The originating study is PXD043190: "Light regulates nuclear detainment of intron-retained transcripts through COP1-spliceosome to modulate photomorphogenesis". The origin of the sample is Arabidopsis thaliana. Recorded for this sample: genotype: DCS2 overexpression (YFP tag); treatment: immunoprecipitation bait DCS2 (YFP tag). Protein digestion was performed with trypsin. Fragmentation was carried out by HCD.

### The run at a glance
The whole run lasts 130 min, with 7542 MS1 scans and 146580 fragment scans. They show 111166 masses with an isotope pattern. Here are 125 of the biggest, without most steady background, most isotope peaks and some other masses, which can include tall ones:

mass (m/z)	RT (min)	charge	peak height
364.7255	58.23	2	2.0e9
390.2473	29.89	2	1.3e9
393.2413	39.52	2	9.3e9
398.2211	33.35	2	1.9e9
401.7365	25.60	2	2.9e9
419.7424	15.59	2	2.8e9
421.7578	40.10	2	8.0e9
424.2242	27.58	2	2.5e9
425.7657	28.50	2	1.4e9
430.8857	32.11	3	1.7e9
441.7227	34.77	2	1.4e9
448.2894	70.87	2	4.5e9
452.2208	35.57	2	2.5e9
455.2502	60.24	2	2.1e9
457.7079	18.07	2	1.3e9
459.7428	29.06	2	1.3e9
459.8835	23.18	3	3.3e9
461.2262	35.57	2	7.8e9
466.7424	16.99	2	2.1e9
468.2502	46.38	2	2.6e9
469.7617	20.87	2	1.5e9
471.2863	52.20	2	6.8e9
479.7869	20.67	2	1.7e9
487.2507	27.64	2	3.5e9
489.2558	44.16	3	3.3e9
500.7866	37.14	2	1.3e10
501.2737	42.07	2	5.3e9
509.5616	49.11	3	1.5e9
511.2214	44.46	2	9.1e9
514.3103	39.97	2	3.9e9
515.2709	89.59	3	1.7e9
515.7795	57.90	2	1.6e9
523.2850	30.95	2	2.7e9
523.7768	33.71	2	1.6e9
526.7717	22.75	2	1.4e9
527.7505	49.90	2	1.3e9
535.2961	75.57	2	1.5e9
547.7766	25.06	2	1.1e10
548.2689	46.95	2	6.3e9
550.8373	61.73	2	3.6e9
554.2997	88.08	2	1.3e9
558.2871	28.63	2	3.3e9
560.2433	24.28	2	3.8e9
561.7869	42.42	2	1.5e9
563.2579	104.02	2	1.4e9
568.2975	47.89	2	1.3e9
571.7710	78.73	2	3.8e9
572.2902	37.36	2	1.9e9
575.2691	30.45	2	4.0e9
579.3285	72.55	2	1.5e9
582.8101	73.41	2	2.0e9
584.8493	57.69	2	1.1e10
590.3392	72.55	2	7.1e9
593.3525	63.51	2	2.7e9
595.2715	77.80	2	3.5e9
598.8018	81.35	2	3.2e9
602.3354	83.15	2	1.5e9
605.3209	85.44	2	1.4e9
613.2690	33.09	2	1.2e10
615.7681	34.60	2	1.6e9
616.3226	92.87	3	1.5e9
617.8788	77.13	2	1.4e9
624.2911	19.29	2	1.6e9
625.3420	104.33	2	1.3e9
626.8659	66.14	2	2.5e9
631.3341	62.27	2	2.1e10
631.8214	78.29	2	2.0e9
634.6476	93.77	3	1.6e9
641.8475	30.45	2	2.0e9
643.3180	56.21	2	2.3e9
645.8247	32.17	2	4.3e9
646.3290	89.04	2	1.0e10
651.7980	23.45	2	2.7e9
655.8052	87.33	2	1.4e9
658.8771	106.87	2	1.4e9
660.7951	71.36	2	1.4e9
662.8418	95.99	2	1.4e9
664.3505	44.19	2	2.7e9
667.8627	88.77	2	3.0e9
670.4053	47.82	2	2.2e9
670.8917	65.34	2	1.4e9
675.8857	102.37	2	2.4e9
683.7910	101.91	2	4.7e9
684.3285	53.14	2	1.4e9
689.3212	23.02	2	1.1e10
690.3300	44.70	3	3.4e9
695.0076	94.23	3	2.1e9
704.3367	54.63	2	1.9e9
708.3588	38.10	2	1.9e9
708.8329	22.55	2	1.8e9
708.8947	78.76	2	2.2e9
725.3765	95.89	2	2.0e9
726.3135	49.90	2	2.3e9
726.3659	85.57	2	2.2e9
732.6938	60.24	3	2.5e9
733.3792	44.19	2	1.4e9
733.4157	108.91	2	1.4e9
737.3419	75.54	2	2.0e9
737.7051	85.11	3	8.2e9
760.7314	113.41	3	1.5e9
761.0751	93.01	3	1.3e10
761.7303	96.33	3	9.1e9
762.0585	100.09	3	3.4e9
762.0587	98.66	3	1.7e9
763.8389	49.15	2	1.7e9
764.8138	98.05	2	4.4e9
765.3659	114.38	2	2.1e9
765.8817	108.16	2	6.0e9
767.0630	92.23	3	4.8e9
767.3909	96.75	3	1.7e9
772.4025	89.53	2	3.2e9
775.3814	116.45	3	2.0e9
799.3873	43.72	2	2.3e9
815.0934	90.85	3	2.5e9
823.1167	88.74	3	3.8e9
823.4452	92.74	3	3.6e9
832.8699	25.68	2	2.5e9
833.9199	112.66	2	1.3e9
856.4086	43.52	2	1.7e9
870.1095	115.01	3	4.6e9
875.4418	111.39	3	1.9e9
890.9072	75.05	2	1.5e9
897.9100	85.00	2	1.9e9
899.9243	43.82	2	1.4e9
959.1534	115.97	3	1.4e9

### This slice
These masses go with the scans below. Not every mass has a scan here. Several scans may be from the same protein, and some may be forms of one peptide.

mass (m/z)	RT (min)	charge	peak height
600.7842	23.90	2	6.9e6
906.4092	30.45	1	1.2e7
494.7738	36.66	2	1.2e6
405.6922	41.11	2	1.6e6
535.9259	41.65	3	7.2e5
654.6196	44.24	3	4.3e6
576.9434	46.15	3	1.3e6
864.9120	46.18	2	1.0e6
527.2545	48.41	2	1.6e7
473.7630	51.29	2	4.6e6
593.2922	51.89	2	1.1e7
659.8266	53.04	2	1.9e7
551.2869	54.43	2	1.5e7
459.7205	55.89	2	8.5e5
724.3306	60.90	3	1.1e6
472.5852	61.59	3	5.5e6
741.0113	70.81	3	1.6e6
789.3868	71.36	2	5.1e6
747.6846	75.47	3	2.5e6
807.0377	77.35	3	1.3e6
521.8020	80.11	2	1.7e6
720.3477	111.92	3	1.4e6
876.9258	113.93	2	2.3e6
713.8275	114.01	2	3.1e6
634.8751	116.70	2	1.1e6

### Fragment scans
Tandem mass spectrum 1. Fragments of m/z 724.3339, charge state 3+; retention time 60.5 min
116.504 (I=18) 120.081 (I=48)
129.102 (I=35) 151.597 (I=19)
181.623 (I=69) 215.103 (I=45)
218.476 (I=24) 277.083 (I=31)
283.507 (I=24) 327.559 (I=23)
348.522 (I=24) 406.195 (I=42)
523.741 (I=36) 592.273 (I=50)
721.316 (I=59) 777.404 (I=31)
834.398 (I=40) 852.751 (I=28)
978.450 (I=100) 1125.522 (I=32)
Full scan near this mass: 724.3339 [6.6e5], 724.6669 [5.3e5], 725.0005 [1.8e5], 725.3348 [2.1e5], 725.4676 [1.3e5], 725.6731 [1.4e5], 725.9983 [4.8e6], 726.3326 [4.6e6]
Fragment matches:
- 120.081: F immonium
- 129.102: y(1)-H2O
- 215.103: b(2)
- 406.195: y(4)
- 523.741: b(11)^2
- 592.273: y(5)
- 721.316: y(6)
- 834.398: y(7)
- 978.450: y(9)
- 1125.522: y(10)
Putative IDs: {"VDSSKPSGSNSFGSIEWSDGK": "strong"}

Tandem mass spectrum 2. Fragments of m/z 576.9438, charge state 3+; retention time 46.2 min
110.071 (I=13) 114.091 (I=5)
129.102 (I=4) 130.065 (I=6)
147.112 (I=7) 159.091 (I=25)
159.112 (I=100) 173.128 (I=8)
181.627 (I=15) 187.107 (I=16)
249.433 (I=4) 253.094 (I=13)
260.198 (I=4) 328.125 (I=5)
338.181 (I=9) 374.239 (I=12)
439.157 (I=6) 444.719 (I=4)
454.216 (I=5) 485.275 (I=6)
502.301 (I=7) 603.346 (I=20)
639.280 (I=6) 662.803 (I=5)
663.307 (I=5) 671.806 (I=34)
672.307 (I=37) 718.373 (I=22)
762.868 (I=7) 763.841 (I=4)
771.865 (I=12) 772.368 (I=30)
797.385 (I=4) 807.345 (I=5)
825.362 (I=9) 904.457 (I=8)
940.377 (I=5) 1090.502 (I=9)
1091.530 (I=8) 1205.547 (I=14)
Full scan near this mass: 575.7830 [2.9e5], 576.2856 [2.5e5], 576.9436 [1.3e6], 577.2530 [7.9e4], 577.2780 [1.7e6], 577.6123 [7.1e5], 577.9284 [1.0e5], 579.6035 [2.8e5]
Fragment matches:
- 110.071: H immonium
- 129.102: y(1)-H2O
- 147.112: y(1)
- 159.091: W immonium
- 159.112: y(3)^2
- 187.107: b(2)
- 253.094: int HD
- 260.198: y(2)
- 338.181: int TVH
- 374.239: y(4)
- 439.157: int HDGE
- 485.275: y(5)-NH3
- 502.301: y(5)
- 603.346: y(6)
- 662.803: y(12)-H2O^2
- 663.307: y(12)-H2O^2 iso1
- 671.806: y(12)^2
- 672.307: y(12)^2 iso1
- 718.373: y(7)
- 762.868: y(14)-H2O^2
- 771.865: y(14)^2
- 825.362: b(8)
- 904.457: y(8)
- 1090.502: y(10)
- 1205.547: y(11)
Putative IDs: {"SVTVHDGEWDTQGGIK": "very strong"}

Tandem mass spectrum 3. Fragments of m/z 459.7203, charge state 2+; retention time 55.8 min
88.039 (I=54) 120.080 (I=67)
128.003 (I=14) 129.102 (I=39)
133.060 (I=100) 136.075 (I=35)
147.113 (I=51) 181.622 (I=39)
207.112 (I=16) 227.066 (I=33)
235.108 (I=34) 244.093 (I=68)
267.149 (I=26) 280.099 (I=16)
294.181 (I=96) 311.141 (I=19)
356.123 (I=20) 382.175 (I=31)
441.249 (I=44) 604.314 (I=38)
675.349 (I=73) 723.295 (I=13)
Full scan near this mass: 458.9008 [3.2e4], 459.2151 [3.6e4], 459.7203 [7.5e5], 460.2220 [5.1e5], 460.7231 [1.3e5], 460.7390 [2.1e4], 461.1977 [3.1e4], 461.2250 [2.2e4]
Fragment matches:
- 88.039: a(1)
- 120.080: F immonium
- 129.102: y(1)-H2O
- 136.075: Y immonium
- 147.113: y(1)
- 207.112: int AY-CO
- 227.066: b(2)-NH3
- 235.108: int AY
- 244.093: b(2)
- 294.181: y(2)
- 311.141: int YF
- 382.175: int AYF
- 441.249: y(3)
- 604.314: y(4)
- 675.349: y(5)
Putative IDs: {"DQAYFFK": "very strong"}

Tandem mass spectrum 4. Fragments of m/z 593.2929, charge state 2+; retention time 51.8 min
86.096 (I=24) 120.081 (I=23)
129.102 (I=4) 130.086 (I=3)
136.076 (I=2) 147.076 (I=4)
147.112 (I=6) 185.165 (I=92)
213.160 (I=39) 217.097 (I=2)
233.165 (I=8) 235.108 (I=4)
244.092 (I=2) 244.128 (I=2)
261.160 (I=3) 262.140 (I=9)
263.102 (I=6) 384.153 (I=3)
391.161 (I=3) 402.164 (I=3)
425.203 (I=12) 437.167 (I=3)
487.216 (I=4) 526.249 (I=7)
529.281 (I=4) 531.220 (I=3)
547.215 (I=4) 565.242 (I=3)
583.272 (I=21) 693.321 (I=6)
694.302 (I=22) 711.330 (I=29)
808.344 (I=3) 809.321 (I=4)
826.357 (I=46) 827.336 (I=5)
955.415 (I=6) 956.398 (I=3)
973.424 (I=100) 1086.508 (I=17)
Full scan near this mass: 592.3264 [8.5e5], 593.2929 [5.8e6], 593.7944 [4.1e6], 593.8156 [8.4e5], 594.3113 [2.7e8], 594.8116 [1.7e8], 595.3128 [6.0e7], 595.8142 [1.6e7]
Fragment matches:
- 86.096: L/I immonium
- 120.081: F immonium
- 129.102: y(1)-H2O
- 130.086: y(1)-NH3
- 136.076: Y immonium
- 147.112: y(1)
- 185.165: a(2)
- 213.160: b(2)
- 233.165: int LF-CO
- 235.108: int FD-CO
- 244.092: int DQ
- 244.128: y(2)-H2O
- 261.160: int LF
- 262.140: y(2)
- 263.102: int FD
- 391.161: int FDQ
- 402.164: int DQGT
- 425.203: y(3)
- 437.167: int GTYD
- 487.216: y(8)^2
- 526.249: y(4)
- 583.272: y(5)
- 693.321: y(6)-H2O
- 694.302: y(6)-NH3
- 711.330: y(6)
- 808.344: y(7)-H2O
- 826.357: y(7)
- 955.415: y(8)-H2O
- 956.398: y(8)-NH3
- 973.424: y(8)
- 1086.508: y(9)
Putative IDs: {"VLFDQGTYDK": "very strong"}

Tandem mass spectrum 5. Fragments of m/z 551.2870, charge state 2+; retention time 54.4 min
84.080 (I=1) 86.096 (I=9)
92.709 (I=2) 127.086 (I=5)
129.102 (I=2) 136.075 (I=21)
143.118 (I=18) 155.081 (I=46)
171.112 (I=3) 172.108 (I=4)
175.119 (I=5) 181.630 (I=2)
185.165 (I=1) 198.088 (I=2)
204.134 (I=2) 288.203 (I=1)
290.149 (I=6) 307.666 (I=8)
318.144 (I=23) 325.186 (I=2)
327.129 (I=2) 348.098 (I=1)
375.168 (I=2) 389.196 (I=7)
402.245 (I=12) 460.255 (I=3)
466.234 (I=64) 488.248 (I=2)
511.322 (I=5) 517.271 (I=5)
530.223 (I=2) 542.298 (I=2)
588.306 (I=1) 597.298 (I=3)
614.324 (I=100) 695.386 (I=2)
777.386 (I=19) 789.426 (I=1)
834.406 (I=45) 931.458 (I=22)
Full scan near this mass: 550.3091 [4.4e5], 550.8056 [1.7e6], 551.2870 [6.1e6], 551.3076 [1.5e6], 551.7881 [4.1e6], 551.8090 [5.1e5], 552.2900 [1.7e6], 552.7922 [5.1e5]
Fragment matches:
- 86.096: L/I immonium
- 127.086: int PG-CO
- 136.075: Y immonium
- 143.118: a(2)
- 155.081: int PG
- 171.112: b(2)
- 175.119: y(1)
- 288.203: y(2)
- 307.666: y(5)^2
- 318.144: int PGY
- 325.186: b(4)
- 327.129: int PDN
- 389.196: y(6)^2
- 402.245: y(3)
- 460.255: a(5)
- 466.234: y(8)^2
- 488.248: b(5)
- 517.271: y(4)
- 530.223: int PGYPD
- 597.298: y(5)-NH3
- 614.324: y(5)
- 777.386: y(6)
- 834.406: y(7)
- 931.458: y(8)
Putative IDs: {"GLPGYPDNIR": "very strong"}

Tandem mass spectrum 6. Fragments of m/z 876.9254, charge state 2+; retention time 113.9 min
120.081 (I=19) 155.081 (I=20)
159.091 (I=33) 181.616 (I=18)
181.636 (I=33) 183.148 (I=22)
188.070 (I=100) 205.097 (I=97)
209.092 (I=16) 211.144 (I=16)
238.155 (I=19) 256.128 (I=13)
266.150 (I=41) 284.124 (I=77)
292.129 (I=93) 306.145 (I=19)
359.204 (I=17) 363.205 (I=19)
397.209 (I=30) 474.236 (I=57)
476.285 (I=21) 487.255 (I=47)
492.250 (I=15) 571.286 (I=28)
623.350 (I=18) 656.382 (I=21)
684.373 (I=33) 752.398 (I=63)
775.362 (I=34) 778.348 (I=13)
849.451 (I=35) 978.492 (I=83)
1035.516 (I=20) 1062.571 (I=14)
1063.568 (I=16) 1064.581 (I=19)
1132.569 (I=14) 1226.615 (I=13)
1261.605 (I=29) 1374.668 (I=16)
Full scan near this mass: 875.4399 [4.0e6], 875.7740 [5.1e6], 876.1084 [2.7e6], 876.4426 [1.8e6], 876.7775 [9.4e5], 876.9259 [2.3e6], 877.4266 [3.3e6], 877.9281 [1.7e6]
Fragment matches:
- 120.081: F immonium
- 155.081: int PG
- 159.091: W immonium
- 183.148: int PL-CO
- 205.097: y(1)
- 209.092: b(2)-H2O
- 211.144: int PL
- 266.150: int PPA
- 284.124: int EPG
- 292.129: y(2)
- 306.145: b(3)-H2O
- 363.205: int PPPA
- 397.209: int PGEL
- 474.236: b(5)-H2O
- 476.285: int PPAPL
- 487.255: int PLFE
- 492.250: b(5)
- 571.286: b(6)-H2O
- 684.373: b(7)-H2O
- 775.362: y(7)
- 849.451: b(8)
- 978.492: b(9)
- 1132.569: b(11)
- 1261.605: b(12)
Putative IDs: {"EPPPAPLFEPGELSSW": "very strong"}

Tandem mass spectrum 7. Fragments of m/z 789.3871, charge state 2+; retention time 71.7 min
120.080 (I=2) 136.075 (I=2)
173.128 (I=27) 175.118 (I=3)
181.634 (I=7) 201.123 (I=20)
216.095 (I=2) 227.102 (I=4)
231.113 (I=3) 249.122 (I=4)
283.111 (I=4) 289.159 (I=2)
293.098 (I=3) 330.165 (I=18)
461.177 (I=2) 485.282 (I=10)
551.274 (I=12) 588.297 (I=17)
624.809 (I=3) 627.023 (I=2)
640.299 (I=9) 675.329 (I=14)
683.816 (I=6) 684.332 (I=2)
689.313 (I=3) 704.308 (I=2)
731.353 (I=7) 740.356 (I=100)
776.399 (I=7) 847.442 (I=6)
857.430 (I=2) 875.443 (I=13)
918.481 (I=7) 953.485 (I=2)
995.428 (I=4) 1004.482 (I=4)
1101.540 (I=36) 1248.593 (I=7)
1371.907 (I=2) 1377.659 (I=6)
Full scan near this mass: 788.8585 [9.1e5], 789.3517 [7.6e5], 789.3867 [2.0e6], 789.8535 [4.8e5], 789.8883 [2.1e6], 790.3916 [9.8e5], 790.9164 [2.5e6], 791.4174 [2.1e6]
Fragment matches:
- 120.080: F immonium
- 173.128: a(2)
- 201.123: b(2)
- 227.102: int PE
- 330.165: b(3)
- 551.274: y(10)^2
- 588.297: y(5)
- 624.809: y(11)^2
- 675.329: y(6)
- 857.430: y(8)-H2O
- 875.443: y(8)
- 1004.482: y(9)
- 1101.540: y(10)
- 1377.659: y(12)
Putative IDs: {"TVEFPESLSPDQTK": "very strong"}

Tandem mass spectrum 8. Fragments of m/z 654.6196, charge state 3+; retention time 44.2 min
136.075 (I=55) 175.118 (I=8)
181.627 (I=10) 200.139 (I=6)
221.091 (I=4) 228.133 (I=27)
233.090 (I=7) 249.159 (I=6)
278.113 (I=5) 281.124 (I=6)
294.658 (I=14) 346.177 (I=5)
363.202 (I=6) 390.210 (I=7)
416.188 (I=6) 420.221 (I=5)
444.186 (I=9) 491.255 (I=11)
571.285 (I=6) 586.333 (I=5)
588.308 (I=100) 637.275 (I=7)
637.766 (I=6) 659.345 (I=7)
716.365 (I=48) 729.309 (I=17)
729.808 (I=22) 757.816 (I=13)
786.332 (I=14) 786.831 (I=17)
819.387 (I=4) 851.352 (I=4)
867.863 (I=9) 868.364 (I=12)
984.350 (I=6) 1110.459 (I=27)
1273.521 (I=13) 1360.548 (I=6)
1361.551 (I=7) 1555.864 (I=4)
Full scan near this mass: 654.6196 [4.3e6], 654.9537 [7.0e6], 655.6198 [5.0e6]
Fragment matches: none made
Putative IDs: no peptide assigned

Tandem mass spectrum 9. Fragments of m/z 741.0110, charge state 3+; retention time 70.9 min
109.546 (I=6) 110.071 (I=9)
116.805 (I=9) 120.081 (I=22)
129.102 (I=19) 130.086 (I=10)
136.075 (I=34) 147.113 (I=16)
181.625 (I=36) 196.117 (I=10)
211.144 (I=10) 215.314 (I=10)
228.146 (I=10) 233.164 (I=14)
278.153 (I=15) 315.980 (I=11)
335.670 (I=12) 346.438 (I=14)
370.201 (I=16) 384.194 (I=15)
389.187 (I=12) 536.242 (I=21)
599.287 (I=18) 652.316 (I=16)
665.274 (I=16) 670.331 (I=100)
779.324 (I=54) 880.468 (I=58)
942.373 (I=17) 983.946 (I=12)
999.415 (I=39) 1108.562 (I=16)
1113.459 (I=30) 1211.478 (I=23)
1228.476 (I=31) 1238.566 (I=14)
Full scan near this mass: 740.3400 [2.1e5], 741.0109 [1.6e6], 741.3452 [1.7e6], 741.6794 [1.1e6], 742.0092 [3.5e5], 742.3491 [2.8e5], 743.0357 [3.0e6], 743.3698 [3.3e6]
Fragment matches:
- 110.071: H immonium
- 120.081: F immonium
- 129.102: y(1)-H2O
- 130.086: y(1)-NH3
- 136.075: Y immonium
- 147.113: y(1)
- 211.144: int PI
- 233.164: a(2)
- 278.153: y(2)
- 335.670: b(6)^2
- 384.194: b(7)^2
- 389.187: y(3)-H2O
- 536.242: y(4)
- 599.287: b(5)
- 652.316: b(6)-H2O
- 665.274: y(5)
- 670.331: b(6)
- 779.324: y(6)
- 880.468: b(8)
- 942.373: y(7)
- 999.415: y(8)
- 1108.562: b(10)
- 1113.459: y(9)
- 1228.476: y(10)
Putative IDs: {"LFSHNAPILDNGYNEEEMK": "very strong"}

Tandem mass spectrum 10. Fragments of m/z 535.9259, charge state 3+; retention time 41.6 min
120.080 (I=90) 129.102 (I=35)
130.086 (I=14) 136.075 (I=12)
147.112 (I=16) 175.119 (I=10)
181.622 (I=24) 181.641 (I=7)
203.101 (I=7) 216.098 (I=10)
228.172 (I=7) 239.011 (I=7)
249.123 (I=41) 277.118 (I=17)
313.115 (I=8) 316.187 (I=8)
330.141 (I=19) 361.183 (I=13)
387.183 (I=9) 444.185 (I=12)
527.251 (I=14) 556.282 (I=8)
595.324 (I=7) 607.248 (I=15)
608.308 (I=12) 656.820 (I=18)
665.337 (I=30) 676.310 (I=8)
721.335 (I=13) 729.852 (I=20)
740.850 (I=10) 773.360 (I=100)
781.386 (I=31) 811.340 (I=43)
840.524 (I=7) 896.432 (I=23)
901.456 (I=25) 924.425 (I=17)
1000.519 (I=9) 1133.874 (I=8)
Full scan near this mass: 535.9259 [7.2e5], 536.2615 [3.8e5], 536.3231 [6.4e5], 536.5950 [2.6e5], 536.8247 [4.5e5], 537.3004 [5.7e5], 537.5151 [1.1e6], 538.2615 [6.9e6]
Fragment matches:
- 120.080: F immonium
- 175.119: y(1)
- 216.098: int SQ
- 228.172: int VK
- 249.123: a(2)
- 277.118: b(2)
- 330.141: y(5)-NH3^2
- 361.183: y(3)
- 387.183: y(6)^2
- 556.282: y(9)-NH3^2
- 608.308: y(10)^2
- 656.820: y(11)-NH3^2
- 665.337: y(11)^2
- 676.310: y(5)
- 721.335: y(12)-NH3^2
- 729.852: y(12)^2
- 773.360: y(6)
- 901.456: y(7)
- 1000.519: y(8)
Putative IDs: {"FENSQVKPWEGER": "very strong"}

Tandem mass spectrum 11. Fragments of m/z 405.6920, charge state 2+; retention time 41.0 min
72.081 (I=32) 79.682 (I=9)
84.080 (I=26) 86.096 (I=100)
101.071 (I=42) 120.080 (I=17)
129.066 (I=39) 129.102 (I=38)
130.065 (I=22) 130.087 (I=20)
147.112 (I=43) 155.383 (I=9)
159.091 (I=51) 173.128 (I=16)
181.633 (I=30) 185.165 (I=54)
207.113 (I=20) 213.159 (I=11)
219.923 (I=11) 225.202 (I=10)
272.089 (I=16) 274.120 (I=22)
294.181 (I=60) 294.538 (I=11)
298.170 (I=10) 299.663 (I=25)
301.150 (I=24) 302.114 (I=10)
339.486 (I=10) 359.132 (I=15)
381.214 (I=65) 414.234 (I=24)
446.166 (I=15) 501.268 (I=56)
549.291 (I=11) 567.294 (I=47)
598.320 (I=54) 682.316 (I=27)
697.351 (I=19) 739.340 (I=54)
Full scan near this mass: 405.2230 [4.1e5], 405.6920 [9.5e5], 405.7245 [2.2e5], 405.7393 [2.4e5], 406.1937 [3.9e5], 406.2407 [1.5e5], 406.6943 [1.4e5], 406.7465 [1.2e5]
Fragment matches:
- 84.080: K-NH3 immonium
- 101.071: a(2)
- 120.080: F immonium
- 129.066: b(2)
- 129.102: y(1)-H2O
- 130.087: y(1)-NH3
- 147.112: y(1)
- 159.091: W immonium
- 274.120: int WS
- 294.181: y(2)
- 302.114: int DW
- 359.132: int GDW
- 381.214: y(3)
- 446.166: int GDWS
- 567.294: y(4)
- 682.316: y(5)
- 739.340: y(6)
Putative IDs: {"AGDWSFK": "very strong"}

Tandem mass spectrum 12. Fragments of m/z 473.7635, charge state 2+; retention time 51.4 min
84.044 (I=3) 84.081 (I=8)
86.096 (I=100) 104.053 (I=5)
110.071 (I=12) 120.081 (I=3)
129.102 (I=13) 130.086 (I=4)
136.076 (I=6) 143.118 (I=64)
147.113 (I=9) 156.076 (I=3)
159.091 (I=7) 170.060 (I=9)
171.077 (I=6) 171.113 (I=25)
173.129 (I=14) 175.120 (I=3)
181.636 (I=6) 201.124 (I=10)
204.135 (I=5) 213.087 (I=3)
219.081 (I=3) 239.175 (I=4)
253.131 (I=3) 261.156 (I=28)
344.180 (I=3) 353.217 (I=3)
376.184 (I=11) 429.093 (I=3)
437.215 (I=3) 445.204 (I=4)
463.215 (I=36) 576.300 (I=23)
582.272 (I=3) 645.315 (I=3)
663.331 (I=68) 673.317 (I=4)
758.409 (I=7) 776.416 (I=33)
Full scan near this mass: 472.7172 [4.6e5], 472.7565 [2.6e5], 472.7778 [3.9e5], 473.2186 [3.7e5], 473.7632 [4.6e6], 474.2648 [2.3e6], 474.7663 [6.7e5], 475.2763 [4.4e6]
Fragment matches:
- 84.081: K-NH3 immonium
- 86.096: L/I immonium
- 129.102: y(1)-H2O
- 130.086: y(1)-NH3
- 143.118: a(2)
- 147.113: y(1)
- 171.113: b(2)
- 173.129: int LS-CO
- 201.124: int LS
- 204.135: y(2)
- 261.156: y(3)
- 353.217: b(4)-H2O
- 376.184: y(4)
- 445.204: y(5)-H2O
- 463.215: y(5)
- 576.300: y(6)
- 645.315: y(7)-H2O
- 663.331: y(7)
- 758.409: y(8)-H2O
- 776.416: y(8)
Putative IDs: {"GLLSISDGGK": "very strong"}

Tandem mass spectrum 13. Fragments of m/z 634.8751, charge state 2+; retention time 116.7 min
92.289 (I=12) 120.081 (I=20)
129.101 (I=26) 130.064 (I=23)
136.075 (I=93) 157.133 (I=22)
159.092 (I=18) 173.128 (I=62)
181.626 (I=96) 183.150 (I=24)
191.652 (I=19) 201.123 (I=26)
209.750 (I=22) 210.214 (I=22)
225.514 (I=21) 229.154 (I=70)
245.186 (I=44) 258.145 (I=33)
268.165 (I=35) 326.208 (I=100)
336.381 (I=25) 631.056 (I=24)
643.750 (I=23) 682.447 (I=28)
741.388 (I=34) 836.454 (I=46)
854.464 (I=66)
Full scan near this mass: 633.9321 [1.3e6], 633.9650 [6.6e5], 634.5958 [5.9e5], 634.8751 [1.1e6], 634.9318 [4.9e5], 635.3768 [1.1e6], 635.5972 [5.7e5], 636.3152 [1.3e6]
Fragment matches:
- 173.128: a(2)
- 201.123: b(2)
- 245.186: y(2)
- 258.145: b(3)
- 268.165: int PGL
- 682.447: y(7)
- 741.388: b(8)
- 836.454: b(9)-H2O
- 854.464: b(9)
Putative IDs: {"SIGIDTPGLVALL": "very strong"}

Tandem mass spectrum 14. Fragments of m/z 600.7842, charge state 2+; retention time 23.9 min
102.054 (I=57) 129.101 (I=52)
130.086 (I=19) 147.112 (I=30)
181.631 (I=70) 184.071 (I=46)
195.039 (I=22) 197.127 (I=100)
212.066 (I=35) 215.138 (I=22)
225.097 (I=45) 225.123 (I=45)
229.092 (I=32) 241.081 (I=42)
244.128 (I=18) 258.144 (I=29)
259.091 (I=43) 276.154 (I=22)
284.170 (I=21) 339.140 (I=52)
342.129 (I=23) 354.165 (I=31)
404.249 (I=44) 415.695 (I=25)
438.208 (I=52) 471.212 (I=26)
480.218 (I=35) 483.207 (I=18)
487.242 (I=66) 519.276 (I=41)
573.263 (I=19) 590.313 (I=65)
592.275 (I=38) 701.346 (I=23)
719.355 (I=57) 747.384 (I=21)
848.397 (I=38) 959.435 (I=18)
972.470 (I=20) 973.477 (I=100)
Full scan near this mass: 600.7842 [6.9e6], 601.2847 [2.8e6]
Fragment matches:
- 102.054: E immonium
- 129.101: y(1)-H2O
- 130.086: y(1)-NH3
- 147.112: y(1)
- 212.066: b(2)-NH3
- 229.092: b(2)
- 284.170: y(2)
- 438.208: y(7)^2
- 592.275: p-NH3^2
- 972.470: y(8)
Putative IDs: {"NNPEDIAYHK": "moderate"}

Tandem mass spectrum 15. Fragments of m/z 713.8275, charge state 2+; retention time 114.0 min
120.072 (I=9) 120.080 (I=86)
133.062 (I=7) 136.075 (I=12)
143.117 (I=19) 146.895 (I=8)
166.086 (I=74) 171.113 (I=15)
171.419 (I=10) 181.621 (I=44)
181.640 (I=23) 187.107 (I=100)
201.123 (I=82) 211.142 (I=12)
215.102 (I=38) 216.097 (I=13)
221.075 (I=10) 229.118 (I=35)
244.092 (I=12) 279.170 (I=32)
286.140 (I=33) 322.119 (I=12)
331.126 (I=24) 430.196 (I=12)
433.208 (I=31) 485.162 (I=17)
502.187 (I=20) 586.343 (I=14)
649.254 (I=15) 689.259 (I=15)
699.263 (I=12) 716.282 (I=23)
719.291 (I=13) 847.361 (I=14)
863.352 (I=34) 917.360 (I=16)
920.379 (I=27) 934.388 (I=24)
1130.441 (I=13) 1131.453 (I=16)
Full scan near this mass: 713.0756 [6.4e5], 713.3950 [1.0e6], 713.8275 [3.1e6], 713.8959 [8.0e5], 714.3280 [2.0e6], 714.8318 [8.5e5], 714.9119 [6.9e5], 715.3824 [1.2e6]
Fragment matches:
- 120.080: F immonium
- 143.117: int GL-CO
- 166.086: y(1)
- 171.113: int GL
- 187.107: a(2)
- 201.123: int LD-CO
- 215.102: b(2)
- 216.097: int SQ
- 229.118: int LD
- 244.092: int QD
- 279.170: y(2)
- 286.140: int GLD
- 331.126: int SQD
- 430.196: b(4)
- 433.208: int FGLD
- 699.263: b(7)-NH3
- 716.282: b(7)
- 863.352: b(8)
- 920.379: b(9)
- 1131.453: b(11)-NH3
Putative IDs: {"DVSQDGNFGLDIF": "very strong"}

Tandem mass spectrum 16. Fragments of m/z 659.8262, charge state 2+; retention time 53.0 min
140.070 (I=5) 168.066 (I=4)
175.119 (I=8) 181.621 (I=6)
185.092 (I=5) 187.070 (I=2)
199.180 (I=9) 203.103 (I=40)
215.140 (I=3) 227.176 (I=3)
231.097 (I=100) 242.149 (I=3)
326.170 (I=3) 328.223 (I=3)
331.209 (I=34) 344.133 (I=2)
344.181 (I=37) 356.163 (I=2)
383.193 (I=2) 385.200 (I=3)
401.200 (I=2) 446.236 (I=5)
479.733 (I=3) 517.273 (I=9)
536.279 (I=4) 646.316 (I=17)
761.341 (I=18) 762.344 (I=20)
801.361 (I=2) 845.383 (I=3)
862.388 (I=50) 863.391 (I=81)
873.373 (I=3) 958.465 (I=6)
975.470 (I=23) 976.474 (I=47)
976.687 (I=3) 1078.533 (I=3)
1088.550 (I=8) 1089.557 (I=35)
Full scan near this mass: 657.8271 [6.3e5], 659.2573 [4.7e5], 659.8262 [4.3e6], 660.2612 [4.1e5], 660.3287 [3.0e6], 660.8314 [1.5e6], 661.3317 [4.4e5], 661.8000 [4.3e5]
Fragment matches:
- 175.119: y(1)
- 187.070: int AD
- 199.180: int LL-CO
- 203.103: a(2)
- 215.140: int LT
- 227.176: int LL
- 231.097: b(2)
- 326.170: b(3)-H2O
- 328.223: int LLT
- 331.209: y(3)
- 344.181: b(3)
- 446.236: y(4)
- 517.273: y(5)
- 646.316: y(6)
- 761.341: y(7)
- 862.388: y(8)
- 975.470: y(9)
- 1088.550: y(10)
Putative IDs: {"TELLTDEADGVR": "very strong"}

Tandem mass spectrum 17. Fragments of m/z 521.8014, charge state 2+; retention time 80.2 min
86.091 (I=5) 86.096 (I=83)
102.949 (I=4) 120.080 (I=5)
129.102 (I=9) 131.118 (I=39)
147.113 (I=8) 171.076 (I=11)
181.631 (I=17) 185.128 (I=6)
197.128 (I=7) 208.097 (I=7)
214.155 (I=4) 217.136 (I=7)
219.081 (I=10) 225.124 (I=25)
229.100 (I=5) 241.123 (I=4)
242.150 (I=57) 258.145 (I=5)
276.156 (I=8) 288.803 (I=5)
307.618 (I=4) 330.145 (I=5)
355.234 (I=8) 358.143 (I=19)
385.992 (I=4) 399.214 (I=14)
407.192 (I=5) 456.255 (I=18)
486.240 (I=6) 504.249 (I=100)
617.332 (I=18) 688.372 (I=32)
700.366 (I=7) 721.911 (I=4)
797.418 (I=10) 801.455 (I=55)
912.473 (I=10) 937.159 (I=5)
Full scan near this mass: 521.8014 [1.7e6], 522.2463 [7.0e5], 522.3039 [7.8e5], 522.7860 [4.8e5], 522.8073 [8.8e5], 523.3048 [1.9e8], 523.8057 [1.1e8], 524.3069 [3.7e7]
Fragment matches:
- 86.096: L/I immonium
- 129.102: y(1)-H2O
- 147.113: y(1)
- 185.128: int LA
- 214.155: a(2)
- 225.124: b(2)-NH3
- 229.100: int PM
- 242.150: b(2)
- 258.145: y(2)-H2O
- 276.156: y(2)
- 355.234: b(3)
- 358.143: int PME
- 407.192: y(3)
- 456.255: y(8)-H2O^2
- 486.240: y(4)-H2O
- 504.249: y(4)
- 617.332: y(5)
- 688.372: y(6)
- 801.455: y(7)
Putative IDs: {"LQLALPMEK": "very strong"}

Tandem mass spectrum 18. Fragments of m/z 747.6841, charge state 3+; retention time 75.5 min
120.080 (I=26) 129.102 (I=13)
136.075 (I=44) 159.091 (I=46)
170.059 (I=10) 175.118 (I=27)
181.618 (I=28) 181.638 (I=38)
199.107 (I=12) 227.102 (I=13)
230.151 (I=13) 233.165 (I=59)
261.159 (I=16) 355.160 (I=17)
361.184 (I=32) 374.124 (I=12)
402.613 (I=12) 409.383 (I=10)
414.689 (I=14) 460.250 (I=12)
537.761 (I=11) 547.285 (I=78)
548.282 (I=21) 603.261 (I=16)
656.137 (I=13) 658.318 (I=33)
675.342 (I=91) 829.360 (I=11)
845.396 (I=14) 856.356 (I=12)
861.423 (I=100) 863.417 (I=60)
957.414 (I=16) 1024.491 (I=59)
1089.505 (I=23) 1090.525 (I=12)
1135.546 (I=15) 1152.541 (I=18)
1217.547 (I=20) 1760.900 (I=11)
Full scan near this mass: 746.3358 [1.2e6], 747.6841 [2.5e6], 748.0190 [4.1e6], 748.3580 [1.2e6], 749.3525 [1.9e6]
Fragment matches:
- 120.080: F immonium
- 136.075: Y immonium
- 159.091: W immonium
- 175.118: y(1)
- 199.107: int EP-CO
- 227.102: int EP
- 230.151: int TK
- 233.165: a(2)
- 261.159: b(2)
- 355.160: int PEQ
- 361.184: y(3)
- 460.250: y(4)
- 547.285: y(5)
- 658.318: y(6)-NH3
- 675.342: y(6)
- 845.396: b(7)-H2O
- 861.423: y(7)
- 863.417: b(7)
- 1024.491: y(8)
- 1089.505: b(9)
- 1152.541: y(9)
- 1217.547: b(10)
Putative IDs: {"FITKDEEPEQYWQSVGER": "very strong"}

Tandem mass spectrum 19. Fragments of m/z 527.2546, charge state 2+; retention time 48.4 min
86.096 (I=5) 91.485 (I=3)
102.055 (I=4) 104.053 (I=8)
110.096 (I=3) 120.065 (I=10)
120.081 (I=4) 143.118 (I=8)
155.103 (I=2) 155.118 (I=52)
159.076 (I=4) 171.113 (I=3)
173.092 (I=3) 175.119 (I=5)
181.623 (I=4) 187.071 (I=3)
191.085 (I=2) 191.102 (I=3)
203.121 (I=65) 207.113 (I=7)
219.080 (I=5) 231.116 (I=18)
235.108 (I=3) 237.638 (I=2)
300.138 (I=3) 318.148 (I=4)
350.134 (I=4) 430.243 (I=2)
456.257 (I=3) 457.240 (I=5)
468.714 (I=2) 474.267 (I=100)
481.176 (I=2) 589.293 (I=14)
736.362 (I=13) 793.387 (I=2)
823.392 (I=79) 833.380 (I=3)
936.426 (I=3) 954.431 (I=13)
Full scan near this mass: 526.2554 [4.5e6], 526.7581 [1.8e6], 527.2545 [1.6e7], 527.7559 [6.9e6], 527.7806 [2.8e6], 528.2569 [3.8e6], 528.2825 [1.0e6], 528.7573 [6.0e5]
Fragment matches:
- 104.053: M immonium
- 120.081: F immonium
- 175.119: y(1)
- 191.085: int MS-CO
- 203.121: a(2)
- 207.113: int SF-CO
- 219.080: int MS
- 231.116: b(2)
- 235.108: int SF
- 237.638: y(4)^2
- 300.138: b(3)-H2O
- 318.148: b(3)
- 350.134: int SFD
- 456.257: y(4)-H2O
- 457.240: y(4)-NH3
- 468.714: y(8)-H2O^2
- 474.267: y(4)
- 481.176: int MSFD
- 589.293: y(5)
- 736.362: y(6)
- 823.392: y(7)
- 936.426: y(8)-H2O
- 954.431: y(8)
Putative IDs: {"VMSFDPTTR": "very strong"}

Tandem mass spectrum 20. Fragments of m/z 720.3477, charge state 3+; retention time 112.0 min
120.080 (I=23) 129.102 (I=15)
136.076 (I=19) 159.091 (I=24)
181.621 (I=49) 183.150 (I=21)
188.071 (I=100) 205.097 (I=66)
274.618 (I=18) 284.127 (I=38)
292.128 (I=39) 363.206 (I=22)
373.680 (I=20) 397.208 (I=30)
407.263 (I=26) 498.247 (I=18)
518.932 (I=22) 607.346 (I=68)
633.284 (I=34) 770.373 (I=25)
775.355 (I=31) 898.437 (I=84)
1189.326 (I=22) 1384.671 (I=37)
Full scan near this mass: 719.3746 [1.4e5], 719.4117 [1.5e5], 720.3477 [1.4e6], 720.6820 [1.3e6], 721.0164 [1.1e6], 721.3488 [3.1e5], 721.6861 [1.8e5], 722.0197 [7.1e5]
Compared with scan 6, the neutral mass is about 406.19 Da heavier. The peaks in common include scan 6's y(1), y(2) and y(7). Shifted by that mass: scan 6's b(5) to 898.437 (b(8) here), b(9) to 1384.671 (b(12) here).
Fragment matches:
- 120.080: F immonium
- 136.076: Y immonium
- 159.091: W immonium
- 205.097: y(1)
- 292.128: y(2)
- 397.208: int PGEL
- 498.247: b(9)^2
- 633.284: b(5)
- 775.355: y(7)
- 898.437: b(8)
- 1384.671: b(12)
Putative IDs: {"DYKEPPPAPLFEPGELSSW": "strong"}

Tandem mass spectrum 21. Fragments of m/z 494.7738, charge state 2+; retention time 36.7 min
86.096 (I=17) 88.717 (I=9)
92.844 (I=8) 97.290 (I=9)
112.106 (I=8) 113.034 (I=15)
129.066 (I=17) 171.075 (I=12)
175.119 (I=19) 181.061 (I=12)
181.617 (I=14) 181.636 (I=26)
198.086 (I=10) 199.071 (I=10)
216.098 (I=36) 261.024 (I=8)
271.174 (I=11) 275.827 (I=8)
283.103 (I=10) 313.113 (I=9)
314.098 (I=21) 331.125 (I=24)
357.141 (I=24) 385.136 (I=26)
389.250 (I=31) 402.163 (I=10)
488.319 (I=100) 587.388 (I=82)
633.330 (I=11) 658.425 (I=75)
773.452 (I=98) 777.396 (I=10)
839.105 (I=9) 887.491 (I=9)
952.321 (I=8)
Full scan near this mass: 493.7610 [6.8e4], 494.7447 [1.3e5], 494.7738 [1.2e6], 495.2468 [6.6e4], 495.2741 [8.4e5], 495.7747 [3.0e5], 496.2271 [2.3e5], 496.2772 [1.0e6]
Fragment matches:
- 86.096: L/I immonium
- 175.119: y(1)
- 198.086: b(2)-H2O
- 199.071: b(2)-NH3
- 216.098: b(2)
- 271.174: y(2)-NH3
- 313.113: b(3)-H2O
- 314.098: b(3)-NH3
- 331.125: b(3)
- 385.136: b(4)-NH3
- 389.250: y(3)
- 402.163: b(4)
- 488.319: y(4)
- 587.388: y(5)
- 658.425: y(6)
- 773.452: y(7)
- 887.491: y(8)
Putative IDs: {"TNDAVVTLR": "very strong"}

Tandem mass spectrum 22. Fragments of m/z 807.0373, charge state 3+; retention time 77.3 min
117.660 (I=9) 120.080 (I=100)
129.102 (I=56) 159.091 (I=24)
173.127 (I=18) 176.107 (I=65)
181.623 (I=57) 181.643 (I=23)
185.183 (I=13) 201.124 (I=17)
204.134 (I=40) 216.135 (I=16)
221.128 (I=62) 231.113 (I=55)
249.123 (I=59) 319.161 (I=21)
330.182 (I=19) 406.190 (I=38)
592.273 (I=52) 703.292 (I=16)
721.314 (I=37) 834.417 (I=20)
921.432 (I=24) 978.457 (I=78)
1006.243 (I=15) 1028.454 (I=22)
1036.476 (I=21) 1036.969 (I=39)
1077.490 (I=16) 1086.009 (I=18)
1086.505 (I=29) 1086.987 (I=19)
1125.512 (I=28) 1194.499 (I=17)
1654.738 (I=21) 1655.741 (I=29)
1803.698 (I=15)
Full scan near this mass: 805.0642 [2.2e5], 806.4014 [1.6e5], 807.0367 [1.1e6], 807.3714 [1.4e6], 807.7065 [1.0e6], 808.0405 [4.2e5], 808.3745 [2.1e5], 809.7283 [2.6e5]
Relative to scan 1, the neutral mass is about 248.11 Da heavier. The peaks in common include scan 1's y(4), y(5), y(6), y(9) and y(10).
Fragment matches:
- 120.080: F immonium
- 129.102: y(1)-H2O
- 159.091: W immonium
- 173.127: int TV-CO
- 201.124: int TV
- 204.134: y(2)
- 216.135: int SK
- 221.128: a(2)
- 231.113: b(2)-H2O
- 249.123: b(2)
- 319.161: y(3)
- 330.182: b(3)-H2O
- 406.190: y(4)
- 592.273: y(5)
- 703.292: y(6)-H2O
- 721.314: y(6)
- 921.432: y(8)
- 978.457: y(9)
- 1036.476: y(20)^2
- 1036.969: y(20)^2 iso1
- 1077.490: y(21)-NH3^2
- 1086.009: y(21)^2
- 1086.505: y(21)^2 iso1
- 1125.512: y(10)
- 1654.738: y(16)
- 1655.741: y(16) iso1
Putative IDs: {"FTVDSSKPSGSNSFGSIEWSDGK": "very strong"}

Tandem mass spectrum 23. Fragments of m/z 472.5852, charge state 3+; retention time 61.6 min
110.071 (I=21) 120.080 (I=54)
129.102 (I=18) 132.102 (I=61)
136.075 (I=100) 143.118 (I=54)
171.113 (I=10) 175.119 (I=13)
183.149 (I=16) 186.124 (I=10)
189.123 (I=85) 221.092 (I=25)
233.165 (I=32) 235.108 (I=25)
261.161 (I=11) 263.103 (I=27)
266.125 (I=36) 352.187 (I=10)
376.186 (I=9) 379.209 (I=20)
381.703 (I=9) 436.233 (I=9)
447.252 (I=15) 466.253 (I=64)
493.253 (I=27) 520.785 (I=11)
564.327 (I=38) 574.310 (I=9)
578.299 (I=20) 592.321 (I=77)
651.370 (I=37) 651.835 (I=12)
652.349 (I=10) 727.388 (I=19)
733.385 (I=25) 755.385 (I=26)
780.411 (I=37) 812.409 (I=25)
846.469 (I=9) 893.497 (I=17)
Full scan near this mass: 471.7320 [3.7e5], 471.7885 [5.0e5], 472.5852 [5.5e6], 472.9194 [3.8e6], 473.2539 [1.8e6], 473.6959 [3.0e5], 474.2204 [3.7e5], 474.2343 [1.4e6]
Fragment matches:
- 110.071: H immonium
- 120.080: F immonium
- 175.119: y(1)
- 233.165: a(2)
- 261.161: b(2)
- 376.186: b(3)
- 381.703: y(7)-H2O^2
- 447.252: y(8)^2
- 466.253: y(4)
- 520.785: y(9)^2
- 578.299: y(10)^2
- 651.370: y(6)
- 651.835: y(11)^2
- 780.411: y(7)
- 893.497: y(8)
Putative IDs: {"IFDFLEGKPHGR": "very strong"}

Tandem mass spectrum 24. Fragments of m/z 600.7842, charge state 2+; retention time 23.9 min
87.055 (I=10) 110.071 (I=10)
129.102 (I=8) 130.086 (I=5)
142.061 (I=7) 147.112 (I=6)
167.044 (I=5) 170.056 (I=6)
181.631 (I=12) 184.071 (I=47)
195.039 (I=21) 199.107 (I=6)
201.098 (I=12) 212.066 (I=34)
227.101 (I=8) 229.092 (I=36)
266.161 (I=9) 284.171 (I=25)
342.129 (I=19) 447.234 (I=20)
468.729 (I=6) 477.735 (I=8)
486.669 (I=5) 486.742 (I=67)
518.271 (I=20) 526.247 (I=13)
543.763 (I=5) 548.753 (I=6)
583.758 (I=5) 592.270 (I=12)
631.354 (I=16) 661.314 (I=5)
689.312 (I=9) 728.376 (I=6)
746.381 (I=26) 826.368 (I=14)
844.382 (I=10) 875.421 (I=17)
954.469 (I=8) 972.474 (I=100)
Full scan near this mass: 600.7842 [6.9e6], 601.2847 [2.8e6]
Fragment matches:
- 87.055: a(1)
- 110.071: H immonium
- 129.102: y(1)-H2O
- 130.086: y(1)-NH3
- 147.112: y(1)
- 199.107: int PE-CO
- 201.098: a(2)
- 212.066: b(2)-NH3
- 227.101: int PE
- 229.092: b(2)
- 266.161: y(2)-H2O
- 284.171: y(2)
- 342.129: int PED
- 447.234: y(3)
- 477.735: y(8)-H2O^2
- 486.742: y(8)^2
- 518.271: y(4)
- 526.247: int PEDIA
- 543.763: y(9)^2
- 592.270: p-NH3^2
- 631.354: y(5)
- 689.312: int PEDIAY
- 728.376: y(6)-H2O
- 746.381: y(6)
- 875.421: y(7)
- 954.469: y(8)-H2O
- 972.474: y(8)
Putative IDs: {"NNPEDIAYHK": "very strong"}

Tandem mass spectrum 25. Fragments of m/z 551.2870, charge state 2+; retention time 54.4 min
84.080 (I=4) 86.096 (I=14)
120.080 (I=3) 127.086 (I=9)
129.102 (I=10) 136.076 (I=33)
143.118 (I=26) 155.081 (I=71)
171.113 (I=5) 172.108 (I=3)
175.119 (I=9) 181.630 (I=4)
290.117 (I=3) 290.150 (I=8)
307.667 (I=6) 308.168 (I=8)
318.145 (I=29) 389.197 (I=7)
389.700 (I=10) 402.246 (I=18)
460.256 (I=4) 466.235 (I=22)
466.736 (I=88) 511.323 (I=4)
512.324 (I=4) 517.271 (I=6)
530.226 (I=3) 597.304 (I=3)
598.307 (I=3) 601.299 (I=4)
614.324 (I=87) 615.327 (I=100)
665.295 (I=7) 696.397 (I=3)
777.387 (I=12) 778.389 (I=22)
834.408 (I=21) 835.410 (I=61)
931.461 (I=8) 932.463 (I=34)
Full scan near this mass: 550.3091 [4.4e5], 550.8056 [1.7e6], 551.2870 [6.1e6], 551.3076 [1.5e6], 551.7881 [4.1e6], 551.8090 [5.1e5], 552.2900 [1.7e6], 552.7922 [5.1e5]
The same precursor as scan 5 and at about the same time. Shared peaks include that scan's y(4), y(5), y(5)^2, y(6), y(6)^2, y(7), y(8) and y(8)^2.
Fragment matches:
- 86.096: L/I immonium
- 136.076: Y immonium
- 143.118: a(2)
- 171.113: b(2)
- 175.119: y(1)
- 307.667: y(5)^2
- 318.145: int PGY
- 389.197: y(6)^2
- 402.246: y(3)
- 466.235: y(8)^2
- 517.271: y(4)
- 530.226: int PGYPD
- 614.324: y(5)
- 777.387: y(6)
- 834.408: y(7)
- 931.461: y(8)
Putative IDs: {"GLPGYPDNIR": "very strong"}

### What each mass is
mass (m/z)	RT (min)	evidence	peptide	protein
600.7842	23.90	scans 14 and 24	NNPEDIAYHK	SSL4
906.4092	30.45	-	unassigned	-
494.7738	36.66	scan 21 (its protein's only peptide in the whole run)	TNDAVVTLR	ABCC2 (rests on one peptide)
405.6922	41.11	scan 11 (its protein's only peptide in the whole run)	AGDWSFK	AT3g47831/T23J7 (Q94F43) (rests on one peptide)
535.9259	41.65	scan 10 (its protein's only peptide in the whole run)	FENSQVKPWEGER	BZR2 (or a close relative) (rests on one peptide)
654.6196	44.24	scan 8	unassigned	-
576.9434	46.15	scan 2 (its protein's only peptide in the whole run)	SVTVHDGEWDTQGGIK	Major latex protein, putative (Q8L942) (rests on one peptide)
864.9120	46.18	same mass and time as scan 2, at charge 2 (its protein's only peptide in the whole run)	SVTVHDGEWDTQGGIK	Major latex protein, putative (Q8L942) (rests on one peptide)
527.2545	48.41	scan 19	VMSFDPTTR	SSL4
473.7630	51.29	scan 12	GLLSISDGGK	SSL4
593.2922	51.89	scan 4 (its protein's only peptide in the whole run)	VLFDQGTYDK	RPS25B (rests on one peptide)
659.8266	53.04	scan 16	TELLTDEADGVR	SSL4
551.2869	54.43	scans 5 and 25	GLPGYPDNIR	SSL4 (or a close relative)
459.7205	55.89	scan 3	DQAYFFK	PER42
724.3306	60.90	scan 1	VDSSKPSGSNSFGSIEWSDGK	SBT1.7
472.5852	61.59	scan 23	IFDFLEGKPHGR	SSL4
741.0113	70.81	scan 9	LFSHNAPILDNGYNEEEMK	aspartate-semialdehyde dehydrogenase (A0A7G2DQT5)
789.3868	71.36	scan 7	TVEFPESLSPDQTK	ATJ2
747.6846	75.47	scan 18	FITKDEEPEQYWQSVGER	a variant or close relative of Transmembrane protein (Q8L8Q5)
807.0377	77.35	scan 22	FTVDSSKPSGSNSFGSIEWSDGK	SBT1.7
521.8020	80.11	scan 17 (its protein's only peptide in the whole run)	LQLALPMEK	ABCI20 (rests on one peptide)
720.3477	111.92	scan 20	DYKEPPPAPLFEPGELSSW	PIP1.4
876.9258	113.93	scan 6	EPPPAPLFEPGELSSW	PIP1.4
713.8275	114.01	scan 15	DVSQDGNFGLDIF	aspartate-semialdehyde dehydrogenase (A0A7G2DQT5)
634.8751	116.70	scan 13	SIGIDTPGLVALL	PER42

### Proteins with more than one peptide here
- Scans 1 and 22: 2 peptides of Subtilisin-like protease SBT1.7 (SBT1.7, O65351). These scans cover residues 723-745 of its 757 residues.
- Scans 3 and 13: 2 peptides of Peroxidase 42 (PER42, Q9SB81). These scans cover residues 182-194 and 291-297 of its 330 residues.
- Scans 5, 12, 16, 19, 23, 24 and 25: 6 peptides of Protein STRICTOSIDINE SYNTHASE-LIKE 4 (SSL4, Q9SD07). These scans cover residues 68-77, 134-143, 145-156, 186-206 and 256-265 of its 370 residues. 1 of the peptides could also come from a close relative. Scan 14 may belong here too.
- Scans 6 and 20: 2 peptides of Probable aquaporin PIP1-4 (PIP1.4, Q39196). These scans cover residues 31-49 of its 287 residues.
- Scans 9 and 15: 2 peptides of aspartate-semialdehyde dehydrogenase (AT9943_LOCUS1275, A0A7G2DQT5). These scans cover residues 500-518 and 605-617 of its 639 residues.